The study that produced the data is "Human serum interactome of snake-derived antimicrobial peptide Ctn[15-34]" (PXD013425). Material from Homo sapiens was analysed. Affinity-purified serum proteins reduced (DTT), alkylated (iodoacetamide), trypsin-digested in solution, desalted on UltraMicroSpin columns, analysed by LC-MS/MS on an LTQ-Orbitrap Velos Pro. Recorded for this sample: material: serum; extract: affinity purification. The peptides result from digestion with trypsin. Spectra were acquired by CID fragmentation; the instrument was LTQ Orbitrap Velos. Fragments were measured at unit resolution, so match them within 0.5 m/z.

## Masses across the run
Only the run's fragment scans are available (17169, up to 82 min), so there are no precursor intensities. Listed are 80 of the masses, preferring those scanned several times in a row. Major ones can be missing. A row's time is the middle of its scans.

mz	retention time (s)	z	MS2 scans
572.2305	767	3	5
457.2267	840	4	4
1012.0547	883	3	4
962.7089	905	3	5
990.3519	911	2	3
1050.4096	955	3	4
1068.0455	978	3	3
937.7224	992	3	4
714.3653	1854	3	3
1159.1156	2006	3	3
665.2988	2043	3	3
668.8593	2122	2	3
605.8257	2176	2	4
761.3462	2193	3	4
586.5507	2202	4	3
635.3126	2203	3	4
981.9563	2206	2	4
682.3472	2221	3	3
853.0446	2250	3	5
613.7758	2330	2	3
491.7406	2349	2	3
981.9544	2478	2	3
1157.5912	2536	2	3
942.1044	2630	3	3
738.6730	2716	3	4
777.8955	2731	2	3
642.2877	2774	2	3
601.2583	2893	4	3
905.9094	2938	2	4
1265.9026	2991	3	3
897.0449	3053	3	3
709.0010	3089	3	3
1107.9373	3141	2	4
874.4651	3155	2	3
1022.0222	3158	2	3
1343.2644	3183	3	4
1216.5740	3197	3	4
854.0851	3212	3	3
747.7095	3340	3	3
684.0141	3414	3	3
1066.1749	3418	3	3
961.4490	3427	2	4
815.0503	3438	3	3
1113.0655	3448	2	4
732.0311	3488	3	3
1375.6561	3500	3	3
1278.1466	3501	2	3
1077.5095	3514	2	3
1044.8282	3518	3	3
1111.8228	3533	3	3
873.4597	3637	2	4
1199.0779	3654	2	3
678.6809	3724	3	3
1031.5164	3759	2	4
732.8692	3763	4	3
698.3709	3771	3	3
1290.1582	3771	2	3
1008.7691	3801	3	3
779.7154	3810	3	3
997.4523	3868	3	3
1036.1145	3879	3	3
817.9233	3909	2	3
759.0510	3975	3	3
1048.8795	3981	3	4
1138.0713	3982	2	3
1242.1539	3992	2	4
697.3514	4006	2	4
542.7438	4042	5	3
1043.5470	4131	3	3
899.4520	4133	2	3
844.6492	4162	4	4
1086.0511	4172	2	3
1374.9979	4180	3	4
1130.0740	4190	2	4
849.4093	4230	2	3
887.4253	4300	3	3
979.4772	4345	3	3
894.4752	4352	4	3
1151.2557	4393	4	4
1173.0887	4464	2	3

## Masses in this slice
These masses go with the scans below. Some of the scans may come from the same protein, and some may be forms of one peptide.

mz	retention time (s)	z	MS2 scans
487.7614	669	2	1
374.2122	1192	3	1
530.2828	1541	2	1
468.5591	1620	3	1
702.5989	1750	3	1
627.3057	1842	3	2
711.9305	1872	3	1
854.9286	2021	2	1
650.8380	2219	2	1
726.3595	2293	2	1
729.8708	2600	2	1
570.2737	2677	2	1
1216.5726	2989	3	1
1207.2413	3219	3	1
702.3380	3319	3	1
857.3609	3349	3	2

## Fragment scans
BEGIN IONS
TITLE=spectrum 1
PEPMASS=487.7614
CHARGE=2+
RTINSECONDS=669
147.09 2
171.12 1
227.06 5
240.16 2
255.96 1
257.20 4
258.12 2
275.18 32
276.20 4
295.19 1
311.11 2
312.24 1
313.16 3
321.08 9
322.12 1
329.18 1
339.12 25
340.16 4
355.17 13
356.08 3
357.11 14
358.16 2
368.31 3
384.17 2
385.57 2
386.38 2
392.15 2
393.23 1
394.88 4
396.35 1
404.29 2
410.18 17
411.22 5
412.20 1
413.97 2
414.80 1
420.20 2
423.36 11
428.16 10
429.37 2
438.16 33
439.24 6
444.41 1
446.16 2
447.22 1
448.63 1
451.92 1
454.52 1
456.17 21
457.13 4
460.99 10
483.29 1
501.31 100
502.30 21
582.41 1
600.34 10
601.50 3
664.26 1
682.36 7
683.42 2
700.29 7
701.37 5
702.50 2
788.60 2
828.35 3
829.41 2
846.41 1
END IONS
Ions assigned: y2 +KK 275.18; y4 +PE 501.31; y5 +V 600.34; y7++ +ST 394.88; y8++ +G 423.36; b7 700.29; b8 +K 828.35; y2-H2O 257.20; b4-H2O 357.11; b5-H2O 456.17; b7-H2O 682.36; b4-H2O 13C 358.16; b5-H2O 13C 457.13; y4 13C 502.30; y5 13C 601.50; b8 13C 829.41
Likeliest peptide: EGSTVPEKK [very high, 99%]
Protein: Haptoglobin (HP, P00738)

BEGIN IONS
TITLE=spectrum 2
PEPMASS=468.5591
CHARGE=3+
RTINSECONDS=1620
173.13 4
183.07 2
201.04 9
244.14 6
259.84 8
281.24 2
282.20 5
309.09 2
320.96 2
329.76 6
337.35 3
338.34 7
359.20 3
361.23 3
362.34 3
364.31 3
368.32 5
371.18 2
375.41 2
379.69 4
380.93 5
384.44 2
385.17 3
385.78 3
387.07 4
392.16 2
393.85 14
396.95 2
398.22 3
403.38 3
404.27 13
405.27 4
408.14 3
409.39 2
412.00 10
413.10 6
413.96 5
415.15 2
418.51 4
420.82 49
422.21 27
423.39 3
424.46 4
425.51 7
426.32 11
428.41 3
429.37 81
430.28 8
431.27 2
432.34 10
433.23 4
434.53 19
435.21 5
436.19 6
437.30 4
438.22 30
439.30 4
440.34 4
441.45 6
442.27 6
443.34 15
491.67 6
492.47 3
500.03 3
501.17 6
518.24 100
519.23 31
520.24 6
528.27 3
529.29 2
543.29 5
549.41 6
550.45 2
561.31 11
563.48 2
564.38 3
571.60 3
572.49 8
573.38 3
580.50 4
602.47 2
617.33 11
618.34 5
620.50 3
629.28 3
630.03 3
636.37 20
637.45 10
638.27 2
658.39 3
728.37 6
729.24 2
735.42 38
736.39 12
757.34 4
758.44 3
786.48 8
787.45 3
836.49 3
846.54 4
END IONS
Ions assigned: y2 +PK 244.14; y3 +C(+57.02) 404.27; y4 +N 518.24; y5 +V 617.33; y6 +Q(-17.03) 728.37; y7++ +D 422.21; b3 +KMT 361.23; b5 +VT 561.31; a4 432.34; y3 13C 405.27; y4 13C 519.23; y5 13C 618.34; y6 13C 729.24
Likeliest peptide: KMTVTDQ(-17.03)VNC(+57.02)PK [high, 90%]
Protein: Apolipoprotein D (APOD, P05090)

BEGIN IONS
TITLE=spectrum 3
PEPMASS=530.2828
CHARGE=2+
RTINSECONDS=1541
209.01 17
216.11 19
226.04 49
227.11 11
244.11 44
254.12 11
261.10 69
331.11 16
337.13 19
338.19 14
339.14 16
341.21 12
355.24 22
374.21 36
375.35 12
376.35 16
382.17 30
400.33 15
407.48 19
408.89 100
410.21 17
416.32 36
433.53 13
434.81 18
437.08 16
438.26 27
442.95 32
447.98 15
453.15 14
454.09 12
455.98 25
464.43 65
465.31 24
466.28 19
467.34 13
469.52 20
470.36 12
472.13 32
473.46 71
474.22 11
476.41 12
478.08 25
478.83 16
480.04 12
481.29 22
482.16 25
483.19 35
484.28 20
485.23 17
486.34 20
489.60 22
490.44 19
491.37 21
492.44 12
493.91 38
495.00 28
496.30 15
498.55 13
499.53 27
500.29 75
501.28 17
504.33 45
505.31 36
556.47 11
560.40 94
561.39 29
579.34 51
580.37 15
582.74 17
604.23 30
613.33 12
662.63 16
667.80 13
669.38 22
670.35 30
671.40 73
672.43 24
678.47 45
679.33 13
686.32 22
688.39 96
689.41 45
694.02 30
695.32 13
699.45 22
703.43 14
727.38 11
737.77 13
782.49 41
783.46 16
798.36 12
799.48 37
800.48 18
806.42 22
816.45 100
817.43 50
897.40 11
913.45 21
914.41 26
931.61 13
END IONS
Ions assigned: y2 +NK 261.10; y3 +I 374.21; y4 +W 560.40; y5 +Q 688.39; y6 +K 816.45; y6++ 408.89; y7++ +E 473.46; b2 +NE 244.11; b4 +KQ 500.29; b5 +W 686.32; b6 +I 799.48; b7 +N 913.45; b3-NH3 355.24; a2 216.11; y3 13C 375.35; b4 13C 501.28; y4 13C 561.39; y5 13C 689.41; b6 13C 800.48; y6 13C 817.43
Likeliest peptide: NEKQWINK [very high, 99%]
Protein: Haptoglobin (HP, P00738)

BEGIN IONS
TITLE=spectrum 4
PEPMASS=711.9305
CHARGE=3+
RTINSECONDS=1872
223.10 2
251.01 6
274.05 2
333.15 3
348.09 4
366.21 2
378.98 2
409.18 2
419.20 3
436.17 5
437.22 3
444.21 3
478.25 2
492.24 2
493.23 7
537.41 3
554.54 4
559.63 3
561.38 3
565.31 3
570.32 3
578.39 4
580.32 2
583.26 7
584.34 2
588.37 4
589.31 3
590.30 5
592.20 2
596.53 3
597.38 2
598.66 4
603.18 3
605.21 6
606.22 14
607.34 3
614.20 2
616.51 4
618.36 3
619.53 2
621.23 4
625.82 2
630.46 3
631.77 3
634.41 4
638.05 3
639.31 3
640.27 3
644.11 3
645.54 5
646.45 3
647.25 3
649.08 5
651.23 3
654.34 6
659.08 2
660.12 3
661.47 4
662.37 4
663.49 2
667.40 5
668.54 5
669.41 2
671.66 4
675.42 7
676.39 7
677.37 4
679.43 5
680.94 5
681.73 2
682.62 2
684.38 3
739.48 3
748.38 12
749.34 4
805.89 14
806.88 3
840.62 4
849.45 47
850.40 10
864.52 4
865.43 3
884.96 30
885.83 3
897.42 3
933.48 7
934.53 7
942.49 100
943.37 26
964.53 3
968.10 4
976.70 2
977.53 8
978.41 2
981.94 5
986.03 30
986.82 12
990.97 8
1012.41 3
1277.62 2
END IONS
Ions assigned: y3 +C(+57.02)EK 436.17; y4 +F 583.26; y5 +A 654.34; y7 +S(+27.99)Q 897.42; y8 +D 1012.41; y12++ 748.38; y13++ +D 805.89; y14++ +S 849.45; y15++ +A 884.96; y16++ +D 942.49; y17++ +S 986.03; b2 +YS 251.01; b3 +D 366.21; b6 +ASD 639.31; a2 223.10; y4 13C 584.34
Likeliest peptide: YSDASDC(+57.02)HGEDS(+27.99)QAFC(+57.02)EK [high, 85%]
Protein: Alpha-2-macroglobulin (A2M, P01023)

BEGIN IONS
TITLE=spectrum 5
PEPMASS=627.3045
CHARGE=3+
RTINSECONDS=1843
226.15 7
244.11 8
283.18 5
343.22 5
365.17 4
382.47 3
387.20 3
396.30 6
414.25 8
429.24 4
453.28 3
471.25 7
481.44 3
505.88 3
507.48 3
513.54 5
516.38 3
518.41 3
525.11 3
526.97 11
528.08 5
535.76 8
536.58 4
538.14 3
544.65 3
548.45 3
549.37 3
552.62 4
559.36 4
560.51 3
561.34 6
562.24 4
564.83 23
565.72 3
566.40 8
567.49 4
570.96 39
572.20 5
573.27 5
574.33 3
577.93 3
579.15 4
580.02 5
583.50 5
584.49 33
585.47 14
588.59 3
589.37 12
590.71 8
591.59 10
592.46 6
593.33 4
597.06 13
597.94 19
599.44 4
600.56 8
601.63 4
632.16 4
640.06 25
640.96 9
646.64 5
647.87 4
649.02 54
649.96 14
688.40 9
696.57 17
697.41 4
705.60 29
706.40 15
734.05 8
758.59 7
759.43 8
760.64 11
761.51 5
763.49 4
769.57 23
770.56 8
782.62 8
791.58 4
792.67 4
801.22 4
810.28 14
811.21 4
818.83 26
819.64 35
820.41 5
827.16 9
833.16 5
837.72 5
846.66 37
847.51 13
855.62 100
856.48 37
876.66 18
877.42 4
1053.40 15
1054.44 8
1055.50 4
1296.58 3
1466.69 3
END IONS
Ions assigned: y2 +PK 244.11; y4 +GK 429.24; y5 +C(+57.02) 589.37; y6 +V 688.40; y7 +A 759.43; y9++ +C(+57.02)E(+21.98) 535.76; y10++ +E 600.56; y11 +P 1296.58; y11++ 649.02; y12++ +L 705.60; y13++ +K 769.57; y14++ +D 827.16; y15++ +G 855.62; y15+++ 570.96; b4 343.22; b5 +K 471.25; b6 +L 584.49; b10++ 561.34; b11++ +A 597.06; b15++ 818.83; y2-H2O 226.15; y9-NH3 1053.40; y9-H2O++ 526.97; y11-H2O++ 640.06; y12-H2O++ 696.57; y13-H2O++ 760.64; y15-H2O++ 846.66; b5-H2O 453.28; b6-H2O 566.40; b6 13C 585.47; y9-NH3 13C 1054.44
Likeliest peptide: AVGDKLPEC(+57.02)EAVC(+57.02)GKPK plus a sodium ion in place of a proton (+21.982 Da), site not determined [high, 90%]
Protein: Haptoglobin (HP, P00738) (or a close relative)

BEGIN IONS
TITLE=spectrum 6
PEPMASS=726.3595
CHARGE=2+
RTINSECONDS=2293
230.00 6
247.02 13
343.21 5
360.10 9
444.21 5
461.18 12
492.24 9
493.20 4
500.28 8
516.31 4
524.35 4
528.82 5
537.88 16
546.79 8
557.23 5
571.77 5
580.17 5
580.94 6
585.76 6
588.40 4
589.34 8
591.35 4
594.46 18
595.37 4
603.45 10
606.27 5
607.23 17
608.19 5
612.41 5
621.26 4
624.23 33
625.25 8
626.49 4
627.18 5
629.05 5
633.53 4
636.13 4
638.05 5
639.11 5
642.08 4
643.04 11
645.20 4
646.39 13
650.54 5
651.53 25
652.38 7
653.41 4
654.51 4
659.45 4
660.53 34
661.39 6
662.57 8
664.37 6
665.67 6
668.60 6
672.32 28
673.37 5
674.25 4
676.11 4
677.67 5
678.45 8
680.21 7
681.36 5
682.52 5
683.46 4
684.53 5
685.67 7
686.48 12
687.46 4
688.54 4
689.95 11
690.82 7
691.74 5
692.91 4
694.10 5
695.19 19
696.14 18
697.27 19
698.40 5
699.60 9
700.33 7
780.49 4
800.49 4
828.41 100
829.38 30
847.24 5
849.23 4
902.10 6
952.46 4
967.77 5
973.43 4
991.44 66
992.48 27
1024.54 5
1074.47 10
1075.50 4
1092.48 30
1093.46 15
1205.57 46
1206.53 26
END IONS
Ions assigned: y2 +NN 247.02; y3 +L 360.10; y4 +T 461.18; y5 +Y 624.23; y9 952.46; b4 500.28; b5 +G 557.23; b6 +D 672.32; b8 +GV 828.41; b9 +Y 991.44; b10 +T 1092.48; b11 +L 1205.57; b11++ 603.45; b12++ +N 660.53; y2-NH3 230.00; y4-NH3 444.21; y5-H2O 606.27; y5-NH3 607.23; b9-H2O 973.43; b10-H2O 1074.47; y5-NH3 13C 608.19; y5 13C 625.25; b6 13C 673.37; b8 13C 829.38; b9 13C 992.48; b10 13C 1093.46; b11 13C 1206.53
Likeliest peptide: LRTEGDGVYTLNN [very high, 99%]
Protein: Haptoglobin (HP, P00738)

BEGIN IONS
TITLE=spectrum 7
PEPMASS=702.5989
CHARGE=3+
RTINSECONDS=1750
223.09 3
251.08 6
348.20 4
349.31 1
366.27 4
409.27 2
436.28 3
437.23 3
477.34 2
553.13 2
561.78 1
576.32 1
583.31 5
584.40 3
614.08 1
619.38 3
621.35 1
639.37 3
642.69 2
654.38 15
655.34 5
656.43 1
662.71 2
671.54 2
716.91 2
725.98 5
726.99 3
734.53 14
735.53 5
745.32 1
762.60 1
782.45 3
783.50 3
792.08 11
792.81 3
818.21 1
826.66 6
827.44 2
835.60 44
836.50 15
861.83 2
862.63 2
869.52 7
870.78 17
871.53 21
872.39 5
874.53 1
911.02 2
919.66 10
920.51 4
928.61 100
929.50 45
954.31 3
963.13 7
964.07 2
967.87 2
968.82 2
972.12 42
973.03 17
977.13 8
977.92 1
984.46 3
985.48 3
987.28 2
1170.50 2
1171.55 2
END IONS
Compared with scan 4, the neutral mass is about 27.99 Da lighter. Recurring here: scan 4's b2, b3, b6, y3 and y4. Moved by the same mass, divided by the ion's charge: scan 4's y7 to 869.52, y8 to 984.46, y12++ to 734.53, y13++ to 792.08, y14++ to 835.60.
Ions assigned: y3 +C(+57.02)EK 436.28; y4 +F 583.31; y6 +QA 782.45; y7 +S 869.52; y8 +D 984.46; y10 +GE 1170.50; y12++ +C(+57.02)H 734.53; y13++ +D 792.08; y14++ +S 835.60; y15++ +A 870.78; y16++ +D 928.61; y17++ +S 972.12; b2 +YS 251.08; b3 +D 366.27; b6 +ASD 639.37; y16-H2O++ 919.66; b3-H2O 348.20; a2 223.09; y5 or y11++ 654.38; y8 13C 985.48; y10 13C 1171.55
Likeliest peptide: YSDASDC(+57.02)HGEDSQAFC(+57.02)EK [very high, 99%]
Protein: Alpha-2-macroglobulin (A2M, P01023)

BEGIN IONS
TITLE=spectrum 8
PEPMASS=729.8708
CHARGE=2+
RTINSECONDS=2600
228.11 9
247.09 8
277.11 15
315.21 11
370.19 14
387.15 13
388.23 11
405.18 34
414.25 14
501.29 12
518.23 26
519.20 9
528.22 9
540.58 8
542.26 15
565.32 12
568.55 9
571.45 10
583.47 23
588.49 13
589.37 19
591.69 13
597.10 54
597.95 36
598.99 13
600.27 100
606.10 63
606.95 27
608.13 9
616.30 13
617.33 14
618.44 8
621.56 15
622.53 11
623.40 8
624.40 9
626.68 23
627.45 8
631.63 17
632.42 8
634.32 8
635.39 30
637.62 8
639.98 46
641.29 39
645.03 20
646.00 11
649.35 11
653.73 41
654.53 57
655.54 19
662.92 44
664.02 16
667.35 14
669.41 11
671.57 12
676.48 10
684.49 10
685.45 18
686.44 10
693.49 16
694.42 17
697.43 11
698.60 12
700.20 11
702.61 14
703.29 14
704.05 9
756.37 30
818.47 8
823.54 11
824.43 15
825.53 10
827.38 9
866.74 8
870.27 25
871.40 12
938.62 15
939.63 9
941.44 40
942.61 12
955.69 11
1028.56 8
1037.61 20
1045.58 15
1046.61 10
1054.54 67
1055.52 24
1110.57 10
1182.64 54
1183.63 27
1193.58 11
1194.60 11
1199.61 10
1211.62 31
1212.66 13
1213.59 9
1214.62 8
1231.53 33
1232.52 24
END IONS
Ions assigned: y3 +SGN 277.11; y4 +Q 405.18; y5 +L 518.23; y6 +A 589.37; y7 +N 703.29; y8 +D 818.47; y10 +KV 1045.58; y11 +W 1231.53; y11++ 616.30; b2 +VQ 228.11; b3 +W 414.25; b4 +K 542.26; b5 +V 641.29; b6 +D 756.37; b8 +NA 941.44; b9 +L 1054.54; b10 +Q 1182.64; y4-H2O 387.15; b5-NH3 624.40; y5 13C 519.20; b8 13C 942.61; y10 13C 1046.61; b9 13C 1055.52; b10 13C 1183.63; y11 13C 1232.52
Likeliest peptide: VQWKVDNALQSGN [very high, 99%]
Protein: Immunoglobulin kappa light chain (P0DOX7) (or a close relative)

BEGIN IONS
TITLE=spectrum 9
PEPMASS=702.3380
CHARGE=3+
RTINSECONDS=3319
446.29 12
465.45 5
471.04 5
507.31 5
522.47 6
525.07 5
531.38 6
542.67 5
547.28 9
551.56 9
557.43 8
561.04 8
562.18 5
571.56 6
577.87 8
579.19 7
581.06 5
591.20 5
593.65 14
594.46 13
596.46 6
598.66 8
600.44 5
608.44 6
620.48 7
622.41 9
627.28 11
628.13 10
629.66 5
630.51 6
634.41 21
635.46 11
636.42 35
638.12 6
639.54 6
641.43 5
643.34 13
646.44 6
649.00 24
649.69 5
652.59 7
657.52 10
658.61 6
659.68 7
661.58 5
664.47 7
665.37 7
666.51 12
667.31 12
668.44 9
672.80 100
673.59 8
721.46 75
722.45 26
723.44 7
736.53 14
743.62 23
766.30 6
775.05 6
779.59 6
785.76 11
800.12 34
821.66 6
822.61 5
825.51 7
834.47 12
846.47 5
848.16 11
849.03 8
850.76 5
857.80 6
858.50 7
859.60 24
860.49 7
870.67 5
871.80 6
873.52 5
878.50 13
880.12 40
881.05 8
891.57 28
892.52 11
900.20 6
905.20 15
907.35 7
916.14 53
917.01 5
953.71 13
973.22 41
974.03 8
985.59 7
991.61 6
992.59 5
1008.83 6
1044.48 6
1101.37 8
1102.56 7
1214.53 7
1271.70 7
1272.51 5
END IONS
Ions assigned: y4 446.29; y5 +T 547.28; y6 +S 634.41; y7 +S 721.46; y8 +I 834.47; y9 +G 891.57; y11++ +GL 531.38; y15++ 743.62; y16++ +L 800.12; y17++ +C(+57.02) 880.12; y18++ +F 953.71; b5 507.31; b9 973.22; b10 +A 1044.48; b11 +G 1101.37; b11++ 551.56; b12 +L 1214.53; b13 +G 1271.70; b13++ 636.42; b15++ +IS 736.53; y9-H2O 873.52; y7 13C 722.45; y9 13C 892.52; b9 13C 974.03; b11 13C 1102.56; b13 13C 1272.51
Likeliest peptide: AGAFC(+57.02)LSEDAGLGISSTASLR with a sodium ion in place of a proton (+21.982 Da) (unlocalised) [high, 90%]
Protein: Alpha-2-macroglobulin (A2M, P01023) (or a close relative)

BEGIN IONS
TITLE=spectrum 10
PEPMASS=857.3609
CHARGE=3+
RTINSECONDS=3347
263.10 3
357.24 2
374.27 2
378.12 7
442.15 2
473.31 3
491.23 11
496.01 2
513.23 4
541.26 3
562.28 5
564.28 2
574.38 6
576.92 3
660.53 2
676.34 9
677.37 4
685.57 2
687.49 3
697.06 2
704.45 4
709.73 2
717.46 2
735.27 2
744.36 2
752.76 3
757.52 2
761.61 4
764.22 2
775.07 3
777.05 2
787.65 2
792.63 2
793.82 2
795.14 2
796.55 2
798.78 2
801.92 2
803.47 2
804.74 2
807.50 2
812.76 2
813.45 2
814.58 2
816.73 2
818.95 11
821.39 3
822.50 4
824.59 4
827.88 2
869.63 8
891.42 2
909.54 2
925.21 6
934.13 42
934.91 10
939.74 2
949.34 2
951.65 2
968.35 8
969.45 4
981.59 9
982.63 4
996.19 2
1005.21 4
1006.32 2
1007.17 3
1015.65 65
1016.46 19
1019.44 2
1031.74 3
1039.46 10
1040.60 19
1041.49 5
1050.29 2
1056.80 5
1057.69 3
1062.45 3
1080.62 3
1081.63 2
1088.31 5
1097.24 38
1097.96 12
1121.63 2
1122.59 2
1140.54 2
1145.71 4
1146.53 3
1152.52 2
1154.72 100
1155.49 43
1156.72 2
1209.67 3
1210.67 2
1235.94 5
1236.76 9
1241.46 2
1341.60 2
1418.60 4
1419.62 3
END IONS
Ions assigned: y4 491.23; y5 +A 562.28; y6 +N 676.34; y8 +EY 968.35; y9 +A 1039.46; y10 +I 1152.52; y10++ 576.92; y14++ 818.95; y16++ +ET 934.13; y17++ +Y 1015.65; y18++ +Y 1097.24; y19++ +D 1154.72; b2 +VY 263.10; b3 +D 378.12; b4 +Y 541.26; b11 1418.60; b11++ 709.73; b13++ +IA 801.92; b17++ 1040.60; y4-H2O 473.31; y7-H2O 821.39; y6 13C 677.37; y8 13C 969.45; b11 13C 1419.62
Likeliest peptide: VYDYYETDEFAIAEYNAPC(+57.02)SK and a sodium ion in place of a proton (+21.982 Da), position not fixed by the fragments [high, 90%]
Protein: Alpha-2-macroglobulin (A2M, P01023)

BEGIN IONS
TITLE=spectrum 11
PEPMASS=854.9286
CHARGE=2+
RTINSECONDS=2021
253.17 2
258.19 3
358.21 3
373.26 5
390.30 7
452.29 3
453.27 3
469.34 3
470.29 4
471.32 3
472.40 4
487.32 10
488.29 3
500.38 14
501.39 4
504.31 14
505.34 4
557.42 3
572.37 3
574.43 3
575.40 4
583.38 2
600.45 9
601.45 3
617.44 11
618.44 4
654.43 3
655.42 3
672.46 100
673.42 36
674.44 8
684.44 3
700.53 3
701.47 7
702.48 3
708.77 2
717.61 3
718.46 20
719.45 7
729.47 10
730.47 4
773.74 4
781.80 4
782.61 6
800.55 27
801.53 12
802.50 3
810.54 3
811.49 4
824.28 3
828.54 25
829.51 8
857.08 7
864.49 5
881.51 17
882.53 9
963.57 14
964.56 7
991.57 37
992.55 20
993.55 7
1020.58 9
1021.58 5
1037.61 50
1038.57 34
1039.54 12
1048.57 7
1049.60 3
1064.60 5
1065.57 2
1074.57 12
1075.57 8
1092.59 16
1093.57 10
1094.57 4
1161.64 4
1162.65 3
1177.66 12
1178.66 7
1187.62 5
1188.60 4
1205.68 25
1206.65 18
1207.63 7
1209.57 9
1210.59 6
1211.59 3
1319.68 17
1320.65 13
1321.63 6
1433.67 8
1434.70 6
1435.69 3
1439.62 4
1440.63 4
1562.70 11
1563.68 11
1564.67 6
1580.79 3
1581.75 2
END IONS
Against scan 6, the neutral mass is about 257.14 Da heavier. The peaks in common include that scan's b4, b5, b6, b8, b9, b10 and b11. Moved by the same mass: that scan's y2 to 504.31 (y4 here), y3 to 617.44 (y5 here), y4 to 718.46 (y6 here), y5 to 881.51 (y7 here), y9 to 1209.57 (y11 here).
Ions assigned: y3 +NEK 390.30; y4 +N 504.31; y5 +L 617.44; y6 +T 718.46; y7 +Y 881.51; y9 +GV 1037.61; y11 +GD 1209.57; b4 500.38; b5 +G 557.42; b6 +D 672.46; b7 +G 729.47; b8 +V 828.54; b9 +Y 991.57; b10 +T 1092.59; b11 +L 1205.68; b12 +N 1319.68; b13 +N 1433.67; b14 +E 1562.70; y2-H2O 258.19; y3-NH3 373.26; y4-NH3 487.32; y5-NH3 600.45; y6-H2O 700.53; y7-NH3 864.49; y9-NH3 1020.58; b2-NH3 253.17; b6-H2O 654.43; b8-H2O 810.54; b8-NH3 811.49; b10-H2O 1074.57; b11-H2O 1187.62; a4 472.40; a8 800.55; a10 1064.60; a11 1177.66; y8-NH3 or a9 963.57; y4-NH3 13C 488.29; b4 13C 501.39; y4 13C 505.34; y5-NH3 13C 601.45; y5 13C 618.44; b6 13C 673.42; y6 13C 719.45; b7 13C 730.47; b8 13C 829.51; y7 13C 882.53; b9 13C 992.55; y9-NH3 13C 1021.58; y9 13C 1038.57; b10 13C 1093.57; b11 13C 1206.65; y11 13C 1210.59; b13 13C 1434.70; b14 13C 1563.68
Likeliest peptide: LRTEGDGVYTLNNEK [very high, 99%]
Protein: Haptoglobin (HP, P00738)

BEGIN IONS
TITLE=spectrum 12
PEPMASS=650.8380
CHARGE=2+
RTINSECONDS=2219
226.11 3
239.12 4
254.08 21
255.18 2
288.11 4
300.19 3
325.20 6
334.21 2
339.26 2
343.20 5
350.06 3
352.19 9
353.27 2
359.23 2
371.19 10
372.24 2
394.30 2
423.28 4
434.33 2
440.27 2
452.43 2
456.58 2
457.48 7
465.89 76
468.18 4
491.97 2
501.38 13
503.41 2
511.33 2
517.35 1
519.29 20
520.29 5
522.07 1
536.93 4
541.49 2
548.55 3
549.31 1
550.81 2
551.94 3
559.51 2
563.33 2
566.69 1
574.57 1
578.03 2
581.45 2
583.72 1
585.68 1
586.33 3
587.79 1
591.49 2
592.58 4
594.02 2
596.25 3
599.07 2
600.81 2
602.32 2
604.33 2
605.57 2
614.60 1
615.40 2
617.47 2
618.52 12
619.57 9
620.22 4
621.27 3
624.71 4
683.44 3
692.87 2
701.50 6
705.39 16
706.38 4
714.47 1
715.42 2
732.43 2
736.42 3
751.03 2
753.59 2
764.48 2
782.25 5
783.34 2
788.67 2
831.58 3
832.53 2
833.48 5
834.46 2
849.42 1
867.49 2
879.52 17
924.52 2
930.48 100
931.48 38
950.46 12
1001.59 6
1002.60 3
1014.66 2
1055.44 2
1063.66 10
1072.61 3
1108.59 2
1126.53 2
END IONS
Ions assigned: y2 +LR 288.11; y3 +A 359.23; y4 +C(+57.02) 519.29; y5 +V 618.52; y6 +S 705.39; y7 +Q 833.48; y8 +P 930.48; y8++ 465.89; y9 +A 1001.59; y9++ 501.38; y10 +A 1072.61; y10++ 536.93; b3 +(+27.99)-VTA 300.19; b4 +A 371.19; b5 +P 468.18; b6 +Q 596.25; b7 +S 683.44; b11 1126.53; a4 343.20; b4 13C 372.24; y4 13C 520.29; y6 13C 706.38; y7 13C 834.46; y8 13C 931.48; y9 13C 1002.60
Likeliest peptide: (+27.99)-VTAAPQSVC(+57.02)ALR [moderate, 75%]; or VT(+27.99)AAPQSVC(+57.02)ALR [very low, 10%]
Too few site-determining ions to place the modification firmly.
Protein: Alpha-2-macroglobulin (A2M, P01023)

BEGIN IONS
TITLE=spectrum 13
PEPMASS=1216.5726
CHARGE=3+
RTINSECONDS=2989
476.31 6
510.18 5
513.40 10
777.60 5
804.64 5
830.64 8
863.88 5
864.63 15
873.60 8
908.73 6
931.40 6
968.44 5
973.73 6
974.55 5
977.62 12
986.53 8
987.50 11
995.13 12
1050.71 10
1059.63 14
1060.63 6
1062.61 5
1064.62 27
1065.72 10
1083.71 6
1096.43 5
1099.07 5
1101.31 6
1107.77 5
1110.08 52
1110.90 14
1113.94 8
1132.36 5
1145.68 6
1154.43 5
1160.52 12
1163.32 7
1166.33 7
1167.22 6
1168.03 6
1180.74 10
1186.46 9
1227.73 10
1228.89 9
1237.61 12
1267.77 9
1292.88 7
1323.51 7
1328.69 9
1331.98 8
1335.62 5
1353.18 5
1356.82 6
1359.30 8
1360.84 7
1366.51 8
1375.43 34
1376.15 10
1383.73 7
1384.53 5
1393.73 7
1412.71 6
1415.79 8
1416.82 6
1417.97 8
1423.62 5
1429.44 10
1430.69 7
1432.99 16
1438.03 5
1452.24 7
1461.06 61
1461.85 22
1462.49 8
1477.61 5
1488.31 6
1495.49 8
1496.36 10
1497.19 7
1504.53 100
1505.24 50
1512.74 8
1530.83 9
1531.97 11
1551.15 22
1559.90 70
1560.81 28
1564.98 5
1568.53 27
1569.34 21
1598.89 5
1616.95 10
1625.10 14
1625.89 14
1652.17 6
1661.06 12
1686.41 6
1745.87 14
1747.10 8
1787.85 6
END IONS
Ions assigned: y4 476.31; y7 +STL 777.60; y8 +S 864.63; y9 +L 977.62; y10 +S 1064.62; y11 +Y 1227.73; y12 +T 1328.69; y13 +S 1415.79; y16 +SKD 1745.87; y16++ 873.60; y18++ +QD 995.13; y20++ +TE 1110.08; y23++ +ESV 1267.77; y25++ +SQ 1375.43; y27++ +GN 1461.06; y28++ +S 1504.53; y29++ +Q 1568.53; y30++ +L 1625.10; b5 513.40; b10 986.53; b17 1787.85; b22++ 1160.52; b24++ +TY 1292.88; b14-NH3 1412.71; b20-H2O++ or y19-H2O++ 1050.71; b20++ or y19++ 1059.63; b15-H2O or y14-H2O 1512.74; y14 or b15 1530.83; y10 13C 1065.72; y11 13C 1228.89; y13 13C 1416.82
Likeliest peptide: VDNALQSGNSQESVTEQDSKDSTYSLSSTLTLS(+27.99)K [low, 40%]; or VDNALQSGNSQESVTEQDSKDSTYSLSSTLT(+27.99)LSK [very low, 20%]; or VDNALQSGNSQESVTEQDSKDSTYSLSS(+27.99)TLTLSK [very low, 15%]; or VDNALQSGNSQESVTEQDSKDSTYSLSST(+27.99)LTLSK [very low, 5%]
Too few site-determining ions to place the modification firmly.
Protein: Immunoglobulin kappa light chain (P0DOX7) (or a close relative)

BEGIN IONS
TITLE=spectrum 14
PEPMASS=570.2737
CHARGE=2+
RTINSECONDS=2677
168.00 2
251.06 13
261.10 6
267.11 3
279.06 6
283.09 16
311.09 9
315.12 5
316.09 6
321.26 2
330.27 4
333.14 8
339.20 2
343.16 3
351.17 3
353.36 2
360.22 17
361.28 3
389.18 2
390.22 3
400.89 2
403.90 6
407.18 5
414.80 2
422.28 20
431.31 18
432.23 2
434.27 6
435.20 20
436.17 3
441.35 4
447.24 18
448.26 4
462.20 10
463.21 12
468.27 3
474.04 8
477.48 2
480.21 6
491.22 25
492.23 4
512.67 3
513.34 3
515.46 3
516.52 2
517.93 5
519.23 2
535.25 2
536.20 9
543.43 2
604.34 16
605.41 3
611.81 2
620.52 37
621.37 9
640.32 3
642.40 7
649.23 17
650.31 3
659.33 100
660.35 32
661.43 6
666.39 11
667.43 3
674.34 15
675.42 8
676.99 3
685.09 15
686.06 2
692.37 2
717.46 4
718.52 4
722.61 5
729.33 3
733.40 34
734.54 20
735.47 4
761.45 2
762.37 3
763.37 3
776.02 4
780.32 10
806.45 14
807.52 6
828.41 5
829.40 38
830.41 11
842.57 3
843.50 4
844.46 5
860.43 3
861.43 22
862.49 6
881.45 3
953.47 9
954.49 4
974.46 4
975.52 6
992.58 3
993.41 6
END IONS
Ions assigned: y3 +NVK 360.22; y4 +M 491.22; y5 +L 604.34; y6 +E 733.40; y7 +Q 861.43; y7++ 431.31; b2 +DY 279.06; b3 +Q 407.18; b4 +E 536.20; b5 +L 649.23; b6 +M 780.32; b8 +NV 993.41; y3-NH3 343.16; y7-H2O 843.50; y7-NH3 844.46; y7-H2O++ 422.28; b2-H2O 261.10; b3-H2O 389.18; b4-NH3 519.23; b6-H2O 762.37; a2 251.06; y3 13C 361.28; y4 13C 492.23; y5 13C 605.41; b5 13C 650.31; y6 13C 734.54; y7 13C 862.49
Likeliest peptide: DYQELMNVK [very high, 98%]
Protein: Keratin, type II cytoskeletal 2 epidermal (KRT2, P35908) (or a close relative), a common contaminant

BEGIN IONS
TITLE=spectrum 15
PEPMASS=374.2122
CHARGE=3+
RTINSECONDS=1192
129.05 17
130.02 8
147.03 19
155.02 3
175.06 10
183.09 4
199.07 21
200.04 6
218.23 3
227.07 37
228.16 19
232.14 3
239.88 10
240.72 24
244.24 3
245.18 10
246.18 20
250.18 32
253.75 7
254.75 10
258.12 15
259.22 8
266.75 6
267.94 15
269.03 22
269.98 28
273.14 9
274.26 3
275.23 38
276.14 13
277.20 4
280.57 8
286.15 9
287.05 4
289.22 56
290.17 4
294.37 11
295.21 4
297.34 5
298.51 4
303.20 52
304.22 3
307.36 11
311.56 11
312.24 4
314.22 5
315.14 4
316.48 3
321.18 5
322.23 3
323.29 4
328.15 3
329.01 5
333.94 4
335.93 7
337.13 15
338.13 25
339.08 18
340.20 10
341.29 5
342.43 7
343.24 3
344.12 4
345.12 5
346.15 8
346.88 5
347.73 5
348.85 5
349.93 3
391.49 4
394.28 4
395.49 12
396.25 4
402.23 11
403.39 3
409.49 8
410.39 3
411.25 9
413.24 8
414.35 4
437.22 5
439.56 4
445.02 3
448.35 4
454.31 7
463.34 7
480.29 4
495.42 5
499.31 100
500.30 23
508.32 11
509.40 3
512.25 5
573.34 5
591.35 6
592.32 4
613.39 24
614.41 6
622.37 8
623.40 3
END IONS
Ions assigned: y1 +R 175.06; y2 +Q 303.20; y3 +V 402.23; y4 +P 499.31; y4++ 250.18; y5 +N 613.39; y5++ 307.36; b4 437.22; b5 +A 508.32; b5++ 254.75; b6 +N 622.37; y2-NH3 286.15; y3 13C 403.39; y4 13C 500.30; b5 13C 509.40; y5 13C 614.41; b6 13C 623.40
Likeliest peptide: PKNPANPVQR [very high, 99%]
Protein: Haptoglobin (HP, P00738) (or a close relative)

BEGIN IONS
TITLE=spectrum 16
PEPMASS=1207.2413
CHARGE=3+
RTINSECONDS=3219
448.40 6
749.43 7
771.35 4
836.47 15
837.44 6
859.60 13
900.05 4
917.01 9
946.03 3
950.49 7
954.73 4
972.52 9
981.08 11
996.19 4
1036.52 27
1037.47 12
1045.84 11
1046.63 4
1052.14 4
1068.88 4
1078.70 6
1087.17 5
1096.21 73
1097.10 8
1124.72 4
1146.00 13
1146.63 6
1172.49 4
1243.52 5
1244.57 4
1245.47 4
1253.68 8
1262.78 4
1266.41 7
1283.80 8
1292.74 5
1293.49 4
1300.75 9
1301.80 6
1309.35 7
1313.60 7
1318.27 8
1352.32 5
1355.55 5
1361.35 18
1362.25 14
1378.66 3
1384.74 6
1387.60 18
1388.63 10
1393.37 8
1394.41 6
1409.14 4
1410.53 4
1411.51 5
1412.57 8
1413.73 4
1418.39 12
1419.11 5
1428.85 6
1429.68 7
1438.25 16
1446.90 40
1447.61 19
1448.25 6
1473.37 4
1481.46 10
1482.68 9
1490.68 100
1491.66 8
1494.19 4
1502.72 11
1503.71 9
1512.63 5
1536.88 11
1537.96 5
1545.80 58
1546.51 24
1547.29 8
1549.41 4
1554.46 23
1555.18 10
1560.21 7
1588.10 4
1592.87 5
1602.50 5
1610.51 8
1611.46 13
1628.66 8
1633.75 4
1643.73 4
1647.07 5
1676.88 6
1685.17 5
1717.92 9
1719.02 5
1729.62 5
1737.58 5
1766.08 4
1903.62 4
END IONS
Ions assigned: y4 448.40; y7 +STL 749.43; y8 +S 836.47; y10 +SL 1036.52; y12 +TY 1300.75; y13 +S 1387.60; y14 +D 1502.72; y16 +SK 1717.92; y16++ 859.60; y17++ +D 917.01; y18++ +Q 981.08; y19++ +E 1045.84; y20++ +T 1096.21; y21++ +V 1146.00; y23++ +ES 1253.68; y25++ +SQ 1361.35; y26++ +N 1418.39; y27++ +G 1446.90; y28++ +S 1490.68; y29++ +Q 1554.46; b12 1243.52; b14 +SV 1429.68; b24++ 1292.74; b13-NH3 1313.60; b14-H2O 1411.51; b14-NH3 1412.57; b15-H2O 1512.63; b31-NH3++ or b31-H2O++ 1628.66; y8 13C 837.44; y10 13C 1037.47; b12 13C 1244.57; y12 13C 1301.80; y13 13C 1388.63; b14-NH3 13C 1413.73; y14 13C 1503.71; y16 13C 1719.02
Likeliest peptide: VDNALQSGNSQESVTEQDSKDSTYSLSSTLTLSK [very high, 99%]
Protein: Immunoglobulin kappa light chain (P0DOX7) (or a close relative)

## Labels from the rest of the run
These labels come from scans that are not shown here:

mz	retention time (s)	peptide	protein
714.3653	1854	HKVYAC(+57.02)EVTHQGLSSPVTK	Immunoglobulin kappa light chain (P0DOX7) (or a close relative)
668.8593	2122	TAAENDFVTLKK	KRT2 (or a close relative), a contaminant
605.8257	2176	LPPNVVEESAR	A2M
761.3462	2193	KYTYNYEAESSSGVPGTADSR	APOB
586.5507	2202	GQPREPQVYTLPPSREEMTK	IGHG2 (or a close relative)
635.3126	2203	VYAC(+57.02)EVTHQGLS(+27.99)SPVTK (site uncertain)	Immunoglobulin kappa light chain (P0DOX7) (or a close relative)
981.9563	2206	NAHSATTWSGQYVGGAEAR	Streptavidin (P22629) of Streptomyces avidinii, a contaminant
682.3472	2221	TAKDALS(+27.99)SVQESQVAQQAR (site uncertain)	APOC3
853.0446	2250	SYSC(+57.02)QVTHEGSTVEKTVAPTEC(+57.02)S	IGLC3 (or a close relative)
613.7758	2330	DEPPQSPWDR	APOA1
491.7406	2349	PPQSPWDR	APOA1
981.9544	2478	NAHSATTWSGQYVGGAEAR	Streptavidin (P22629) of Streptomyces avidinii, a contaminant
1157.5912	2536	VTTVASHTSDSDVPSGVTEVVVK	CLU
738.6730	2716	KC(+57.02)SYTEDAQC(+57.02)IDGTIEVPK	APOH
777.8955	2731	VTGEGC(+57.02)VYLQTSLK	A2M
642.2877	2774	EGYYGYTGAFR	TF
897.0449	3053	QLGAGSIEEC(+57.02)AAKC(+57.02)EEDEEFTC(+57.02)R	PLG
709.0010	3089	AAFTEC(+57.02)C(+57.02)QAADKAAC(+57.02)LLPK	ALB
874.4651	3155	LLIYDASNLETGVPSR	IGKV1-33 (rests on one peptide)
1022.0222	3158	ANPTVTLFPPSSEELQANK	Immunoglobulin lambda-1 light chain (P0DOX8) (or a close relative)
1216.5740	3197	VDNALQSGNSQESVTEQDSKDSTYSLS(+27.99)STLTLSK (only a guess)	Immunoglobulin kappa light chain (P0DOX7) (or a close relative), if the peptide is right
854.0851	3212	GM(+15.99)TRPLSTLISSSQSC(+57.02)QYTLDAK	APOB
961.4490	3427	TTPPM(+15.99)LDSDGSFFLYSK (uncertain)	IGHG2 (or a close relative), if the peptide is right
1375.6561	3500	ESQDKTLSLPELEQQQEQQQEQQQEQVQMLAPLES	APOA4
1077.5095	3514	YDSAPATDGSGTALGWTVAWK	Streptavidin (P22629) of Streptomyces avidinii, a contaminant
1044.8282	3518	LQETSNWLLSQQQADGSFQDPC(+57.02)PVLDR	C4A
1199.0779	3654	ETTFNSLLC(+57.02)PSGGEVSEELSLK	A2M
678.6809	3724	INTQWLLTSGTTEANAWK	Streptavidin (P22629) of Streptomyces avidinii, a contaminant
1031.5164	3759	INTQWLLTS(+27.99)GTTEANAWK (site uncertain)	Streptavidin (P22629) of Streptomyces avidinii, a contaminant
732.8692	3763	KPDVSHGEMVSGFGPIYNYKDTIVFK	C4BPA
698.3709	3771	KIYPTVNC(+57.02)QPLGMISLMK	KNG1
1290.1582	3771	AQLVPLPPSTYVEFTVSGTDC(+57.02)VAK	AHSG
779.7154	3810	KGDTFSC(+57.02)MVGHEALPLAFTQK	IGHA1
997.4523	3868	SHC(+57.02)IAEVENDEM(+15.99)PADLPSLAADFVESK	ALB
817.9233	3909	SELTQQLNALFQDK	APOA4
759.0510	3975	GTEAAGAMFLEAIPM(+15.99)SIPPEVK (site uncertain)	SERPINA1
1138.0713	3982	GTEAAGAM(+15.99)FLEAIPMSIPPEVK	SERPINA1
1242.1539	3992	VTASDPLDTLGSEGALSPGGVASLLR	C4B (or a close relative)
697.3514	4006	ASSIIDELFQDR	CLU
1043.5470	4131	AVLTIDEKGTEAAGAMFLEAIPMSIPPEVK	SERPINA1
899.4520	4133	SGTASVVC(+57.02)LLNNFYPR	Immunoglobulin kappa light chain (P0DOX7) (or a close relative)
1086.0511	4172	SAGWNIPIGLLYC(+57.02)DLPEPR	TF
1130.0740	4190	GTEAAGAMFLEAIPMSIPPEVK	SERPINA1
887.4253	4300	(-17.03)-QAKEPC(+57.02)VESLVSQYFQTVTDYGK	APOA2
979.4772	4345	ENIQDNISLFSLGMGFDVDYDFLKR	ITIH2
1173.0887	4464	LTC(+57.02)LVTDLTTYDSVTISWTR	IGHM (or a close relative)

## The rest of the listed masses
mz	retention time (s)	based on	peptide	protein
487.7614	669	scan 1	EGSTVPEKK	HP
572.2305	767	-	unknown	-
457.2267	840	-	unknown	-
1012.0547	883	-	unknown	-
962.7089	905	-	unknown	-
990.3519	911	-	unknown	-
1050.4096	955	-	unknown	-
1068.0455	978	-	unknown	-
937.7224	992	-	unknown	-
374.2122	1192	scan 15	PKNPANPVQR	HP (or a close relative)
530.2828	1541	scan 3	NEKQWINK	HP
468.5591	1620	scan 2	KMTVTDQ(-17.03)VNC(+57.02)PK	APOD
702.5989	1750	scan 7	YSDASDC(+57.02)HGEDSQAFC(+57.02)EK	A2M
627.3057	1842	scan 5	AVGDKLPEC(+57.02)EAVC(+57.02)GKPK with a sodium ion in place of a proton (+21.982 Da); the site is not settled	HP (or a close relative)
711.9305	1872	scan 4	YSDASDC(+57.02)HGEDS(+27.99)QAFC(+57.02)EK	A2M
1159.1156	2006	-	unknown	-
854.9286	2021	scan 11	LRTEGDGVYTLNNEK	HP
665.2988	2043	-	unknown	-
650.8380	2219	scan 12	(+27.99)-VTAAPQSVC(+57.02)ALR (site uncertain)	A2M
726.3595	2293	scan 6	LRTEGDGVYTLNN	HP
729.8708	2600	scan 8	VQWKVDNALQSGN	Immunoglobulin kappa light chain (P0DOX7) (or a close relative)
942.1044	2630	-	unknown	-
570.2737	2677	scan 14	DYQELMNVK	KRT2 (or a close relative), a contaminant
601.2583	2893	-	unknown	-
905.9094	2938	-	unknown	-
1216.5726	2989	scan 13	VDNALQSGNSQESVTEQDSKDSTYSLSSTLTLS(+27.99)K (site uncertain)	Immunoglobulin kappa light chain (P0DOX7) (or a close relative)
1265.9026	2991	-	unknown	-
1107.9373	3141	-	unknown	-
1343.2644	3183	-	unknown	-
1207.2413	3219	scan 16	VDNALQSGNSQESVTEQDSKDSTYSLSSTLTLSK	Immunoglobulin kappa light chain (P0DOX7) (or a close relative)
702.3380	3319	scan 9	AGAFC(+57.02)LSEDAGLGISSTASLR with a sodium ion in place of a proton (+21.982 Da) (unlocalised)	A2M (or a close relative)
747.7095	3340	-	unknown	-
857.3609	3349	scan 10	VYDYYETDEFAIAEYNAPC(+57.02)SK and a sodium ion in place of a proton (+21.982 Da), position not fixed by the fragments	A2M
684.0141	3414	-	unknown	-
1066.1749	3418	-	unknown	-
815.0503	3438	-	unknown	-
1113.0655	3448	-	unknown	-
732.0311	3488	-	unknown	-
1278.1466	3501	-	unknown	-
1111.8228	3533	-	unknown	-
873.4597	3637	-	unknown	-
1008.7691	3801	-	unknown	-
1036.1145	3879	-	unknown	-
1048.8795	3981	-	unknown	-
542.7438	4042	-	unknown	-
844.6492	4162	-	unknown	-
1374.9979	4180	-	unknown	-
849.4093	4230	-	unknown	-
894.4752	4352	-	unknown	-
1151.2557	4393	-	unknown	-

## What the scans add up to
- Scans 1, 3, 5, 6, 11 and 15: 6 peptides of Haptoglobin (HP, P00738). These scans cover residues 117-161 and 314-322 of its 406 residues. 2 of the peptides could also come from a close relative.
- Scans 4, 7, 9, 10 and 12: 4 peptides of Alpha-2-macroglobulin (A2M, P01023). These scans cover residues 272-289, 587-598, 767-787 and 1449-1469 of its 1474 residues. 1 of the peptides could also come from a close relative.
- Scans 8, 13 and 16: 2 peptides of Immunoglobulin kappa light chain (P0DOX7). These scans cover residues 146-183 of its 214 residues. Each could also come from a close relative.